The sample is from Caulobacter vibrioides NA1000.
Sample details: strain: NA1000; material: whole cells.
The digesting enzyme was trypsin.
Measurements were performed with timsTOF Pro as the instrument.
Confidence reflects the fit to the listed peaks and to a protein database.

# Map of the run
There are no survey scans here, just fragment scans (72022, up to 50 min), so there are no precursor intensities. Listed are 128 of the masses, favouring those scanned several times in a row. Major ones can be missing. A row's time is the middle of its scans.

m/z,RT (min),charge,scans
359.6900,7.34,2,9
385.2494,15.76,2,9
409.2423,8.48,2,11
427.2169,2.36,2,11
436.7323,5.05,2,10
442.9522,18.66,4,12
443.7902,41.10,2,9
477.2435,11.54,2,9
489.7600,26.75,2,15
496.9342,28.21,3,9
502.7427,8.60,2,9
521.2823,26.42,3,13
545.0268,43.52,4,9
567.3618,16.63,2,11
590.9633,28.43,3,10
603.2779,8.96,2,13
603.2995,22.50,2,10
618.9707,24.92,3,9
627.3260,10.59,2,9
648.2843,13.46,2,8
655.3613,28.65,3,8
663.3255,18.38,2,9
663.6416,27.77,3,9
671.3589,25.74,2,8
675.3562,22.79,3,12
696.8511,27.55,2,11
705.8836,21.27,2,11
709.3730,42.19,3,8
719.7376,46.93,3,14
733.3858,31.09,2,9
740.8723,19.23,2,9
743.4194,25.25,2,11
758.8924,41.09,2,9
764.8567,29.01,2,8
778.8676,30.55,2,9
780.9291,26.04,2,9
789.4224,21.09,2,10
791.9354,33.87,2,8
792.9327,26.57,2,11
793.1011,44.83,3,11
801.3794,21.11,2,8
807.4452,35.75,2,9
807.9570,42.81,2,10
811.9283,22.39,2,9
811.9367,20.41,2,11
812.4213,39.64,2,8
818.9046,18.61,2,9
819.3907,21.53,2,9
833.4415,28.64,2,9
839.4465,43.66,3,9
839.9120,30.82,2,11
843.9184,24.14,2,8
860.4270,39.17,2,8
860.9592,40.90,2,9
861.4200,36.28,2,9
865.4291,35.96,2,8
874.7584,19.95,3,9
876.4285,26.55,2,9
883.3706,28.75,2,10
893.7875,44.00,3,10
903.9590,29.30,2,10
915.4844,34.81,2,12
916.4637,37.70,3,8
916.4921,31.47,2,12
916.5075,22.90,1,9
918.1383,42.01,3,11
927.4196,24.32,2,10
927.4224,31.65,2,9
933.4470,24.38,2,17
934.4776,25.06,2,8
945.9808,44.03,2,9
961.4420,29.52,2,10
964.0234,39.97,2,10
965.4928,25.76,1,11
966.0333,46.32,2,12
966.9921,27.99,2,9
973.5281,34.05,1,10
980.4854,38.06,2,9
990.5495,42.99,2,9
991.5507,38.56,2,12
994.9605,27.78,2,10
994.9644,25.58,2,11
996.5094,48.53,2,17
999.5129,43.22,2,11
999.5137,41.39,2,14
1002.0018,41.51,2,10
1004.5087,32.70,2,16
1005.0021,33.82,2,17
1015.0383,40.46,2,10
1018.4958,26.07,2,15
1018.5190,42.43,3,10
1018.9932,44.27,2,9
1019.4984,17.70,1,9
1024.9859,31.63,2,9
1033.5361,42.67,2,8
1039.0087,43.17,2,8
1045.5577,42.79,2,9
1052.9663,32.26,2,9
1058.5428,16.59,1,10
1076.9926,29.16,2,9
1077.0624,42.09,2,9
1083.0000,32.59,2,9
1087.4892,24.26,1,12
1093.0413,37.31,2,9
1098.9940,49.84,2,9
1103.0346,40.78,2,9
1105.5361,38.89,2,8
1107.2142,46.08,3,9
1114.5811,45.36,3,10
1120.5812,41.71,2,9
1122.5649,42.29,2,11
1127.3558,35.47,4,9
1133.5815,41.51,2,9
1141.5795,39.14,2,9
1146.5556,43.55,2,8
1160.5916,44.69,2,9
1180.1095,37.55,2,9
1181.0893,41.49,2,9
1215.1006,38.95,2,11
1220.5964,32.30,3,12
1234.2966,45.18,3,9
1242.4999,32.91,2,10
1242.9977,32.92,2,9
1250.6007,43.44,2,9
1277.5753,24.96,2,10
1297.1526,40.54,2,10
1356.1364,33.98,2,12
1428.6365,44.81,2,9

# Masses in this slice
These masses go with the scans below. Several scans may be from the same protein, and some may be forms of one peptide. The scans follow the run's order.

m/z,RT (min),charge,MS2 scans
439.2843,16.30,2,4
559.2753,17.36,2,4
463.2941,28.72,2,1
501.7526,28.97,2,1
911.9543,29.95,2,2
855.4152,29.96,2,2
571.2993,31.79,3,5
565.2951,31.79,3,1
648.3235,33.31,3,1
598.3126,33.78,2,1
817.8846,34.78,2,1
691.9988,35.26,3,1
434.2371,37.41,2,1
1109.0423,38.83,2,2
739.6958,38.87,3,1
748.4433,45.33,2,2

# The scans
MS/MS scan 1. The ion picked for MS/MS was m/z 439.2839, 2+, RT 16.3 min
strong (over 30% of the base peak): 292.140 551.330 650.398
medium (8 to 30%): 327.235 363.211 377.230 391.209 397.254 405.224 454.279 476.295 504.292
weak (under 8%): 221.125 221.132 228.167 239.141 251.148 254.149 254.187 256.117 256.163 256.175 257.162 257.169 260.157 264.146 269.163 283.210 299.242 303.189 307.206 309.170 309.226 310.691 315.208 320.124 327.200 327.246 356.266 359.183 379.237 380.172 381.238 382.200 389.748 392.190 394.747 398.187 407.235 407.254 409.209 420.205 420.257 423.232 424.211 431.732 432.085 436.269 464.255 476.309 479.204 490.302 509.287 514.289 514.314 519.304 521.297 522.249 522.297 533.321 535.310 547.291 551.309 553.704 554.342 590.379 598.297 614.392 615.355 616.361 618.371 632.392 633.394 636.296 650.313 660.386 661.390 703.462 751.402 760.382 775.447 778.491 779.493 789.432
Labelled peaks: 397.25 [y3]; 454.28 [y4]; 551.33 [y5]; 650.40 [y6]; 778.49 [y7]; 389.75 [y7++]; 228.17 [b2]; 327.24 [b3]; 618.37 [b6]; 436.27 [y4-H2O]; 381.24 [y7-NH3++]; 309.23 [b3-H2O]; 299.24 [a3]; 590.38 [a6]; 251.15 [int(HI)]; 254.15 [int(VPG)]; 292.14 [int(PGH)]; 391.21 [int(VPGH)]; 405.22 [int(PGHI)]
Putative IDs:
* VKVPGHIK	confident, 99%

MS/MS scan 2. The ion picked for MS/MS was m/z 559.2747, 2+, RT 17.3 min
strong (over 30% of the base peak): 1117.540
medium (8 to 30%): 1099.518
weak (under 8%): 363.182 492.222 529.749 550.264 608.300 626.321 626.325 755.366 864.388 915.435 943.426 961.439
Labelled peaks: 363.18 [y3]; 492.22 [y4]; 864.39 [y8]; 961.44 [y9]; 626.33 [b6]; 755.37 [b7]; 943.43 [b9]; 915.44 [a9]; 550.26 [p-H2O++]; 1117.54 [p]
Putative IDs:
* RPGLSDEGMR	confident, 99%

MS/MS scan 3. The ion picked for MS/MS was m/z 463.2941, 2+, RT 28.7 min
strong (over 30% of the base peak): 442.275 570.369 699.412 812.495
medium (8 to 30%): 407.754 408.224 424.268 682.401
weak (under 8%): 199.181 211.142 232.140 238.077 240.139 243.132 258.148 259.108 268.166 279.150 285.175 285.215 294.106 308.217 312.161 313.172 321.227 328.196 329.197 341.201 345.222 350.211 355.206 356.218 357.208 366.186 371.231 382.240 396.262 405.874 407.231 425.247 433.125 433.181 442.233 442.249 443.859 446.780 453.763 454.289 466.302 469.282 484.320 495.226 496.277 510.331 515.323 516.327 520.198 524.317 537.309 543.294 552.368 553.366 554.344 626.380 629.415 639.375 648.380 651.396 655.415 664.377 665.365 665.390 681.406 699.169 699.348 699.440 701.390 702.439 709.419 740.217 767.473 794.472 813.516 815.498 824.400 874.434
Labelled peaks: 232.14 [y2]; 345.22 [y3]; 442.28 [y4]; 570.37 [y5]; 699.41 [y6]; 350.21 [y6++]; 812.50 [y7]; 356.22 [b3]; 484.32 [b4]; 328.20 [y3-NH3]; 424.27 [y4-H2O]; 425.25 [y4-NH3]; 681.41 [y6-H2O]; 682.40 [y6-NH3]; 341.20 [y6-H2O++]; 466.30 [b4-H2O]; 199.18 [a2]; 454.29 [p-H2O++]; 211.14 [int(PL)]; 243.13 [int(LE)]; 268.17 [int(PLG)]; 371.23 [int(LEK)]; 396.26 [int(KPLG)]
Putative IDs:
* ILEKPLGR	confident, 99%

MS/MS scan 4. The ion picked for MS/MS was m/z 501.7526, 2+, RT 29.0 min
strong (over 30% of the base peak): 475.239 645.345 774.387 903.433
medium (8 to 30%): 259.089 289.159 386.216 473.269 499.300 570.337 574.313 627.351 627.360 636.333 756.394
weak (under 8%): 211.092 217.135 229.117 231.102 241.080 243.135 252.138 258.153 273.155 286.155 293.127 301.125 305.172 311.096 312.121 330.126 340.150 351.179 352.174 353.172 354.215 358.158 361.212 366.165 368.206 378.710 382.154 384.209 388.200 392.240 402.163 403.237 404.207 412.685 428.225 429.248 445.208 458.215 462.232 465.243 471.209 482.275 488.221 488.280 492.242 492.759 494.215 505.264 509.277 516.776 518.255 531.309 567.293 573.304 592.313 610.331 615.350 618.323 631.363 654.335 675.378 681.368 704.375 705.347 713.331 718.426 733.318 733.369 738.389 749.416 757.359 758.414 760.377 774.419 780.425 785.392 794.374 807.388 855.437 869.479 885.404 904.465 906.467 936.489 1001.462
Labelled peaks: 289.16 [y2]; 475.24 [y3]; 574.31 [y4]; 645.35 [y5]; 774.39 [y6]; 903.43 [y7]; 229.12 [b2]; 358.16 [b3]; 458.22 [y3-NH3]; 757.36 [y6-NH3]; 885.40 [y7-H2O]; 340.15 [b3-H2O]; 286.16 [int(VW)]; 330.13 [int(EEA)]
Putative IDs:
* VEEAVWNR	confident, 99%

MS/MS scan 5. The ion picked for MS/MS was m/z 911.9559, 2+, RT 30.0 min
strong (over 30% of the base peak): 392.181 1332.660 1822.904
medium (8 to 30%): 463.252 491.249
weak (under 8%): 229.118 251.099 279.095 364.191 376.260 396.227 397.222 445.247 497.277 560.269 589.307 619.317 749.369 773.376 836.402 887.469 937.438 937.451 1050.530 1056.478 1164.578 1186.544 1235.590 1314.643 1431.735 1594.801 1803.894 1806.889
Labelled peaks: 376.26 [y3]; 749.37 [y6]; 836.40 [y7]; 937.45 [y8]; 1050.53 [y9]; 1164.58 [y10]; 1235.59 [y11]; 1332.66 [y12]; 1431.74 [y13]; 1594.80 [y14]; 229.12 [b2]; 392.18 [b3]; 491.25 [b4]; 773.38 [b7]; 1186.54 [b11-NH3]; 1314.64 [b12-H2O]; 364.19 [a3]; 463.25 [a4]; 1822.90 [p]; 279.10 [int(DY)]; 396.23 [int(PANI)]
Putative IDs:
* LDYVPANITSEEDTKK	confident, 99%

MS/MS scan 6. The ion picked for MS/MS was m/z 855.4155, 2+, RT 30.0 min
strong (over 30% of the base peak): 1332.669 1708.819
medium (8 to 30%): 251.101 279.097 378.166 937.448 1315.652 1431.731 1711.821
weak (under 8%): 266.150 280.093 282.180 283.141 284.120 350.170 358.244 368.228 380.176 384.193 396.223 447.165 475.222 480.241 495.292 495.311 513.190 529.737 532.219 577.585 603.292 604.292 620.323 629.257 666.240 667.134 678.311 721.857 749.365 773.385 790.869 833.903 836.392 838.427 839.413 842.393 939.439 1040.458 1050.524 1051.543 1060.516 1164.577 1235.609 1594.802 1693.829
Compared with scan 5, this peptide measures about 113.08 Da lighter. Recurring here: that scan's y7, y8, y9, y10, y11, y12, y13 and y14. Shifted by that mass: that scan's b3 to 279.10 (b2 here), b4 to 378.17 (b3 here).
Labelled peaks: 620.32 [y5]; 749.37 [y6]; 836.39 [y7]; 937.45 [y8]; 1050.52 [y9]; 1164.58 [y10]; 1235.61 [y11]; 1332.67 [y12]; 1431.73 [y13]; 1594.80 [y14]; 279.10 [b2]; 378.17 [b3]; 475.22 [b4]; 773.39 [b7]; 358.24 [y3-H2O]; 603.29 [y5-NH3]; 1315.65 [y12-NH3]; 251.10 [a2]; 350.17 [a3]; 283.14 [int(PAN)]; 396.22 [int(PANI)]
Putative IDs:
* DYVPANITSEEDTKK	confident, 99%

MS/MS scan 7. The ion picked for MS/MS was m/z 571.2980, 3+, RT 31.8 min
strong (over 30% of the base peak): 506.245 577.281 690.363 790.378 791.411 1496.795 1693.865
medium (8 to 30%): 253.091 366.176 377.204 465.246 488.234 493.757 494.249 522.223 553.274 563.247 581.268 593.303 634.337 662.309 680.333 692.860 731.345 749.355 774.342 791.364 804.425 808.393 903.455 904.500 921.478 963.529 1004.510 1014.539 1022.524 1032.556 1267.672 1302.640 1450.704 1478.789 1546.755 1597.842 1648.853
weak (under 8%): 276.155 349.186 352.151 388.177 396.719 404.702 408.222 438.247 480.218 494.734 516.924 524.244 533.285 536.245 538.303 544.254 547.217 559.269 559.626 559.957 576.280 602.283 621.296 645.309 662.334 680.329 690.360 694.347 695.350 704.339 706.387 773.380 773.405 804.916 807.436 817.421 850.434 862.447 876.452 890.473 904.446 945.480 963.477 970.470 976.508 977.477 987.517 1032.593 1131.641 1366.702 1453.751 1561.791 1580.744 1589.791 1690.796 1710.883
Labelled peaks: 276.16 [y2]; 377.20 [y3]; 506.25 [y4]; 577.28 [y5]; 690.36 [y6]; 791.41 [y7]; 904.50 [y8]; 1032.56 [y9]; 1496.80 [y13]; 1597.84 [y14]; 533.29 [y14+++]; 581.27 [b5]; 680.33 [b6]; 808.39 [b7]; 404.70 [b7++]; 921.48 [b8]; 1022.52 [b9]; 488.23 [y4-H2O]; 559.27 [y5-H2O]; 773.41 [y7-H2O]; 1014.54 [y9-H2O]; 1478.79 [y13-H2O]; 790.38 [b7-H2O]; 791.36 [b7-NH3]; 904.45 [b8-NH3]; 1004.51 [b9-H2O]; 553.27 [a5]; 253.09 [int(DH)]; 366.18 [int(IDH)]; 465.25 [int(IDHV)]; 480.22 [int(DHVQ)]
Putative IDs:
* NTIDHVQITIAETEK	confident, 99%

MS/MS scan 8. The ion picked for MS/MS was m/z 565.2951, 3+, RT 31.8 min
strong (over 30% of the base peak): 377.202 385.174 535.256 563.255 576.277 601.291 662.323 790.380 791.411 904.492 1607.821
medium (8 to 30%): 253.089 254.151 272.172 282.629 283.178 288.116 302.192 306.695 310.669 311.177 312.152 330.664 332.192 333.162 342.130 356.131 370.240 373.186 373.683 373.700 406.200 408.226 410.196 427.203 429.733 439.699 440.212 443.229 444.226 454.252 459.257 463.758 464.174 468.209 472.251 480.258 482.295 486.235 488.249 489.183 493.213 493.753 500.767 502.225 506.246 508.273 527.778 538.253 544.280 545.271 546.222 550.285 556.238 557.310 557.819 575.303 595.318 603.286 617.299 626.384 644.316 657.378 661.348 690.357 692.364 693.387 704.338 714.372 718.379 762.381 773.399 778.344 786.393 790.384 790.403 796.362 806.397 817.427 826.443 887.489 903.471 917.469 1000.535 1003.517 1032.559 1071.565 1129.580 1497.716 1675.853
Against scan 7, this peptide measures about 18.01 Da lighter. Shared peaks include scan 7's y3, y4, y6, y7, y8 and y9. Moved by the same mass: scan 7's b5 to 563.26, b6 to 662.32, b7 to 790.38, b8 to 903.47.
Labelled peaks: 377.20 [y3]; 506.25 [y4]; 690.36 [y6]; 791.41 [y7]; 904.49 [y8]; 1032.56 [y9]; 692.36 [y12++]; 311.18 [b3]; 563.26 [b5]; 662.32 [b6]; 790.38 [b7]; 903.47 [b8]; 773.40 [y7-H2O]; 887.49 [y8-NH3]; 508.27 [y9-NH3++]; 557.31 [y10-H2O++]; 546.22 [b5-NH3]; 644.32 [b6-H2O]; 443.23 [b8-H2O++]; 493.75 [b9-H2O++]; 283.18 [a3]
Putative IDs:
* NT(-18.01)IDHVQITIAETEK	likely, 75%
* NTID(-18.01)HVQITIAETEK	unlikely, 10%

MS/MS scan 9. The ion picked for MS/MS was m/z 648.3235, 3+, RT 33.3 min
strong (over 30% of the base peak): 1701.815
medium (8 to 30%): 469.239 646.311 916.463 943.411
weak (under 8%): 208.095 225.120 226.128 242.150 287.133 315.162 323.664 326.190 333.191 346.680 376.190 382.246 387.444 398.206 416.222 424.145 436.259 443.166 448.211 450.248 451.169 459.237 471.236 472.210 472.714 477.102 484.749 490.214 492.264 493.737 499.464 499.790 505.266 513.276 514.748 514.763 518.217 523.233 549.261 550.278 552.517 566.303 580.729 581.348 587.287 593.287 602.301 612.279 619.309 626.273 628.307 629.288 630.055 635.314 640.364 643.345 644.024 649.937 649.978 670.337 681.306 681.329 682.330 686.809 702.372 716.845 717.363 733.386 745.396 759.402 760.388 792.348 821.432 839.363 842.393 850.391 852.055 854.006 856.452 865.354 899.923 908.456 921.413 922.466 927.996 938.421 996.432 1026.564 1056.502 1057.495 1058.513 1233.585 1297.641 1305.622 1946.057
Labelled peaks: 333.19 [y3]; 448.21 [y4]; 549.26 [y5]; 646.31 [y6]; 323.66 [y6++]; 759.40 [y7]; 1233.59 [y11]; 716.85 [y13++]; 1701.82 [y16]; 242.15 [b2]; 922.47 [b9]; 1297.64 [b12]; 628.31 [y6-H2O]; 629.29 [y6-NH3]; 842.39 [y16-H2O++]; 225.12 [b2-NH3]; 376.19 [int(FDL)]; 398.21 [int(PGDK)]; 469.24 [int(PGDKA)]
Putative IDs:
* LQPGDKAPDFDLPTDTGR	confident, 99%

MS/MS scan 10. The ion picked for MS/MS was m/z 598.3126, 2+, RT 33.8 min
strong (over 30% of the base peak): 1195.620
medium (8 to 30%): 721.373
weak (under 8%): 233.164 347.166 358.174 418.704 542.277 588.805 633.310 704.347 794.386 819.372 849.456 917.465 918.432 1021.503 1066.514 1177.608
Labelled peaks: 347.17 [y3]; 721.37 [y6]; 418.70 [y7++]; 849.46 [b7]; 1021.50 [b9]; 633.31 [y5-NH3]; 704.35 [y6-NH3]; 819.37 [y7-NH3]; 917.47 [y8-H2O]; 918.43 [y8-NH3]; 233.16 [a2]; 1195.62 [p]
Putative IDs:
* LFVDAFRGDR	probable, 90%

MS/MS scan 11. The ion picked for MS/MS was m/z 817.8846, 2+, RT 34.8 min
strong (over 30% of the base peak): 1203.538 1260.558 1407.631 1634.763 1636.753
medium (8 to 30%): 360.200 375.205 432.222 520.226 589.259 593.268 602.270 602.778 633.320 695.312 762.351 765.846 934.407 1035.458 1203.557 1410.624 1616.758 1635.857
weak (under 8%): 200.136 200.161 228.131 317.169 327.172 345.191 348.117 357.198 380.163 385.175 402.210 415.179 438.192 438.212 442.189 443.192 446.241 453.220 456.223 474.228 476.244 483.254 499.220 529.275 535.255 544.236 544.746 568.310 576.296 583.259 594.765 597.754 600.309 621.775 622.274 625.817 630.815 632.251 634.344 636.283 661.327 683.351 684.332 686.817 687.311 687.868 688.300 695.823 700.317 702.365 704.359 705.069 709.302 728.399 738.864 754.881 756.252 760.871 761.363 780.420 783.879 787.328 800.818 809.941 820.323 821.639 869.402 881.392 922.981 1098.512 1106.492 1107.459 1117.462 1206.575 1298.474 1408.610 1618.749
Labelled peaks: 360.20 [y3]; 520.23 [y4]; 633.32 [y5]; 762.35 [y6]; 934.41 [y8]; 1035.46 [y9]; 1106.49 [y10]; 1203.54 [y11]; 602.27 [y11++]; 1260.56 [y12]; 1407.63 [y13]; 760.87 [y14++]; 228.13 [b2]; 375.21 [b3]; 432.22 [b4]; 529.28 [b5]; 600.31 [b6]; 544.75 [y10-H2O++]; 593.27 [y11-H2O++]; 621.78 [y12-H2O++]; 622.27 [y12-NH3++]; 695.31 [y13-H2O++]; 357.20 [b3-H2O]; 683.35 [b7-H2O]; 684.33 [b7-NH3]; 1098.51 [b11-NH3]; 200.14 [a2]; 1634.76 [p]; 415.18 [int(DGEL)]; 442.19 [int(PATDG)]
Putative IDs:
* NIFGPATDGELC(+57.02)ANR	confident, 99%

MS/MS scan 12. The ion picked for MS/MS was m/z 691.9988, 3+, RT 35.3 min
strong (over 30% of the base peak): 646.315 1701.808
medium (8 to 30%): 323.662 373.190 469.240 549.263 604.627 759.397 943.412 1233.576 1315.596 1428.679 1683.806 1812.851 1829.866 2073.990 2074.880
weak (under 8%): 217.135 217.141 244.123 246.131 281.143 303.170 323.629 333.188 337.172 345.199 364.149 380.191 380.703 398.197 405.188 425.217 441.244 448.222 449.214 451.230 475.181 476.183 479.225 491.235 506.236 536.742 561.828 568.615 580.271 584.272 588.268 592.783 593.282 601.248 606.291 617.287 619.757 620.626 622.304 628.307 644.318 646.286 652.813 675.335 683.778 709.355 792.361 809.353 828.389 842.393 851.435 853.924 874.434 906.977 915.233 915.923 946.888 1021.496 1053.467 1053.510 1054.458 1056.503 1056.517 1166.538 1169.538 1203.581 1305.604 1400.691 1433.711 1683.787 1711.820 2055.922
Against scan 9, the neutral mass is about 131.03 Da heavier. The peaks in common include scan 9's y3, y5, y6, y6++, y7, y11 and y16. Moved by the same mass: that scan's b9 to 1053.51 (b10 here), b12 to 1428.68 (b13 here).
Labelled peaks: 333.19 [y3]; 549.26 [y5]; 646.32 [y6]; 323.66 [y6++]; 759.40 [y7]; 874.43 [y8]; 1021.50 [y9]; 1233.58 [y11]; 617.29 [y11++]; 652.81 [y12++]; 1701.81 [y16]; 1829.87 [y17]; 373.19 [b3]; 1053.51 [b10]; 1315.60 [b12]; 1428.68 [b13]; 628.31 [y6-H2O]; 1683.81 [y16-H2O]; 1812.85 [y17-NH3]; 217.14 [a2]; 345.20 [a3]; 1400.69 [a13]; 2073.99 [p]; 469.24 [int(PGDKA)]; 475.18 [int(PDFD)]; 588.27 [int(PDFDL)]
Putative IDs:
* MLQPGDKAPDFDLPTDTGR	confident, 99%

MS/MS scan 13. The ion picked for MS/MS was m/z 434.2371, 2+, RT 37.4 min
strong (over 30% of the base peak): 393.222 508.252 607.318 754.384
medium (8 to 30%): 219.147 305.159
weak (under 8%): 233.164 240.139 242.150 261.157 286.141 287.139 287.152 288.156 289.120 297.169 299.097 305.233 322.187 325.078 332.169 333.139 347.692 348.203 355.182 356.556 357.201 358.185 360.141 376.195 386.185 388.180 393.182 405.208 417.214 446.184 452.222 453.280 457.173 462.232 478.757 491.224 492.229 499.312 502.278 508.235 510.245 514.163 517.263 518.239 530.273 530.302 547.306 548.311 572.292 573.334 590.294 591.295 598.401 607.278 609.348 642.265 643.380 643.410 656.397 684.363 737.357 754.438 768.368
Labelled peaks: 322.19 [y2]; 393.22 [y3]; 508.25 [y4]; 607.32 [y5]; 754.38 [y6]; 261.16 [b2]; 305.16 [y2-NH3]; 376.20 [y3-NH3]; 491.22 [y4-NH3]; 590.29 [y5-NH3]; 737.36 [y6-NH3]; 233.16 [a2]; 286.14 [int(VDA)]
Putative IDs:
* LFVDAFR	confident, 99%

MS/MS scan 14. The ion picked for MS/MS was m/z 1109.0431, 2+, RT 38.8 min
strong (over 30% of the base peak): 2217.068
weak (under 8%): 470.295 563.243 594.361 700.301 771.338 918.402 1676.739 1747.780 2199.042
Labelled peaks: 563.24 [y5]; 700.30 [y6]; 771.34 [y7]; 918.40 [y8]; 1676.74 [y16]; 1747.78 [y17]; 470.30 [b5]; 594.36 [b7-H2O]; 2217.07 [p]
Putative IDs:
* TLALAAAMGNSGQIFAHDSDAR	probable, 90%

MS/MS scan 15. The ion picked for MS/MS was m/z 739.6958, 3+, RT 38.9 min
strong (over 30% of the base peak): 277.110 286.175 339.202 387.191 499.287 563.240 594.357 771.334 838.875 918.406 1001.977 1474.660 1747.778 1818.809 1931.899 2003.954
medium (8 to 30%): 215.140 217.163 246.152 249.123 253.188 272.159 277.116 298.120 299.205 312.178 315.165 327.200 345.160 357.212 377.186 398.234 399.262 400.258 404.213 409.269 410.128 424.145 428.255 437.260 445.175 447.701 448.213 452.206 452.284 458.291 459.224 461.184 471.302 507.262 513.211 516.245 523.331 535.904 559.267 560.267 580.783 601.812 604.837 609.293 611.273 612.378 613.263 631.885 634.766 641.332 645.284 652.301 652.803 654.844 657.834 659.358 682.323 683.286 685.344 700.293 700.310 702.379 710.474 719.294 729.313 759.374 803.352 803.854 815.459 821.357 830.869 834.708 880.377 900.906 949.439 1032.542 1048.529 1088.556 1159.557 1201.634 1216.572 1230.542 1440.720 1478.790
The same neutral mass as scan 14, in a different charge state and at about the same time. Shared peaks include that scan's y5, y6, y7, y8 and y17.
Labelled peaks: 246.15 [y2]; 448.21 [y4]; 563.24 [y5]; 700.29 [y6]; 771.33 [y7]; 918.41 [y8]; 516.25 [y9++]; 1159.56 [y10]; 1216.57 [y11]; 652.30 [y12++]; 1474.66 [y14]; 803.35 [y15++]; 838.88 [y16++]; 1747.78 [y17]; 1818.81 [y18]; 1931.90 [y19]; 1001.98 [y20++]; 215.14 [b2]; 286.18 [b3]; 399.26 [b4]; 612.38 [b7]; 700.31 [y13-H2O++]; 729.31 [y14-NH3++]; 900.91 [y18-H2O++]; 452.28 [b5-H2O]; 523.33 [b6-H2O]; 594.36 [b7-H2O]; 327.20 [int(ALAA)]; 345.16 [int(AAAM)]; 652.80 [y12++ isotope]; 803.85 [y15++ isotope]
Putative IDs:
* TLALAAAMGNSGQIFAHDSDAR	confident, 99%
Likely interfering peptide: EFLGDTIGQIAGEK, charge 2, m/z 739.38; its peaks: 277.12 [b2]; 404.21 [y4]; 702.38 [y7]; 815.46 [y8]; 1088.56 [y11]; 1201.63 [y12]

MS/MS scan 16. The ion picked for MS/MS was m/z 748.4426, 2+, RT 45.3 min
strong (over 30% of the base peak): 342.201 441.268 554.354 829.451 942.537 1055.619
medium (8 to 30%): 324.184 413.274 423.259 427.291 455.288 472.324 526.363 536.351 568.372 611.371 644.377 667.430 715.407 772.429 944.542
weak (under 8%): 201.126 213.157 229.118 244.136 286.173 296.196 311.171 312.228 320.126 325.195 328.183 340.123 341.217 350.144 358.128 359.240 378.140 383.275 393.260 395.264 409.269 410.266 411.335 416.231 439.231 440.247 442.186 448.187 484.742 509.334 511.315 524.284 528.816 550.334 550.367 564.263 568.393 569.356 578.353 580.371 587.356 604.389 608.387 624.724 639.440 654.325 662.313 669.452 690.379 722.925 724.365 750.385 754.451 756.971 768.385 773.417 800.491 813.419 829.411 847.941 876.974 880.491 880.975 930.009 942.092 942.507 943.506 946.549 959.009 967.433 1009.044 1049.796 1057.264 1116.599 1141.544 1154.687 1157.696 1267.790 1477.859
Labelled peaks: 359.24 [y3]; 472.32 [y4]; 587.36 [y5]; 644.38 [y6]; 715.41 [y7]; 772.43 [y8]; 829.45 [y9]; 942.54 [y10]; 1055.62 [y11]; 1154.69 [y12]; 229.12 [b2]; 342.20 [b3]; 441.27 [b4]; 554.35 [b5]; 667.43 [b6]; 423.26 [b4-H2O]; 201.13 [a2]; 413.27 [a4]; 526.36 [a5]; 639.44 [a6]; 213.16 [int(VL)]; 312.23 [int(VLV)]; 341.22 [int(LLGG)]
Putative IDs:
* EVLVLLGGAGDLALR	confident, 99%

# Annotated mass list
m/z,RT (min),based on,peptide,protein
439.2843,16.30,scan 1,VKVPGHIK,thioredoxin-dependent peroxiredoxin (A0A0H3CAR2)
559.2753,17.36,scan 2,RPGLSDEGMR,zwf
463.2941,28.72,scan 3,ILEKPLGR,zwf
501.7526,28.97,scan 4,VEEAVWNR,zwf
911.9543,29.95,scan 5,LDYVPANITSEEDTKK,zwf
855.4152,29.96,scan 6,DYVPANITSEEDTKK,zwf
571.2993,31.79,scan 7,NTIDHVQITIAETEK,zwf
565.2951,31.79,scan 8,NT(-18.01)IDHVQITIAETEK (site uncertain),zwf
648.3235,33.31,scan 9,LQPGDKAPDFDLPTDTGR,thioredoxin-dependent peroxiredoxin (A0A0H3CAR2)
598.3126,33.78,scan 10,LFVDAFRGDR,zwf
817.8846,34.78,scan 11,NIFGPATDGELC(+57.02)ANR,zwf
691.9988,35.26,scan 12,MLQPGDKAPDFDLPTDTGR,thioredoxin-dependent peroxiredoxin (A0A0H3CAR2)
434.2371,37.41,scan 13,LFVDAFR,zwf
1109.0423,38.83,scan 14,TLALAAAMGNSGQIFAHDSDAR,tRNA/rRNA methyltransferase (A0A0H3C8K3)
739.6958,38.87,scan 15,TLALAAAMGNSGQIFAHDSDAR,tRNA/rRNA methyltransferase (A0A0H3C8K3)
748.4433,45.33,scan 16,EVLVLLGGAGDLALR,zwf

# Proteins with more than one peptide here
- Scans 1, 9 and 12: 3 peptides of thioredoxin-dependent peroxiredoxin (CCNA_01947, A0A0H3CAR2). These scans cover residues 1-19 and 136-143 of its 153 residues.
- Scans 2, 3, 4, 5, 6, 7, 8, 10, 11, 13 and 16: 10 peptides of Glucose-6-phosphate 1-dehydrogenase (zwf, A0A0H3C940). These scans cover residues 13-27, 75-82, 87-102, 144-151, 204-218, 356-370, 389-398 and 422-431 of its 487 residues.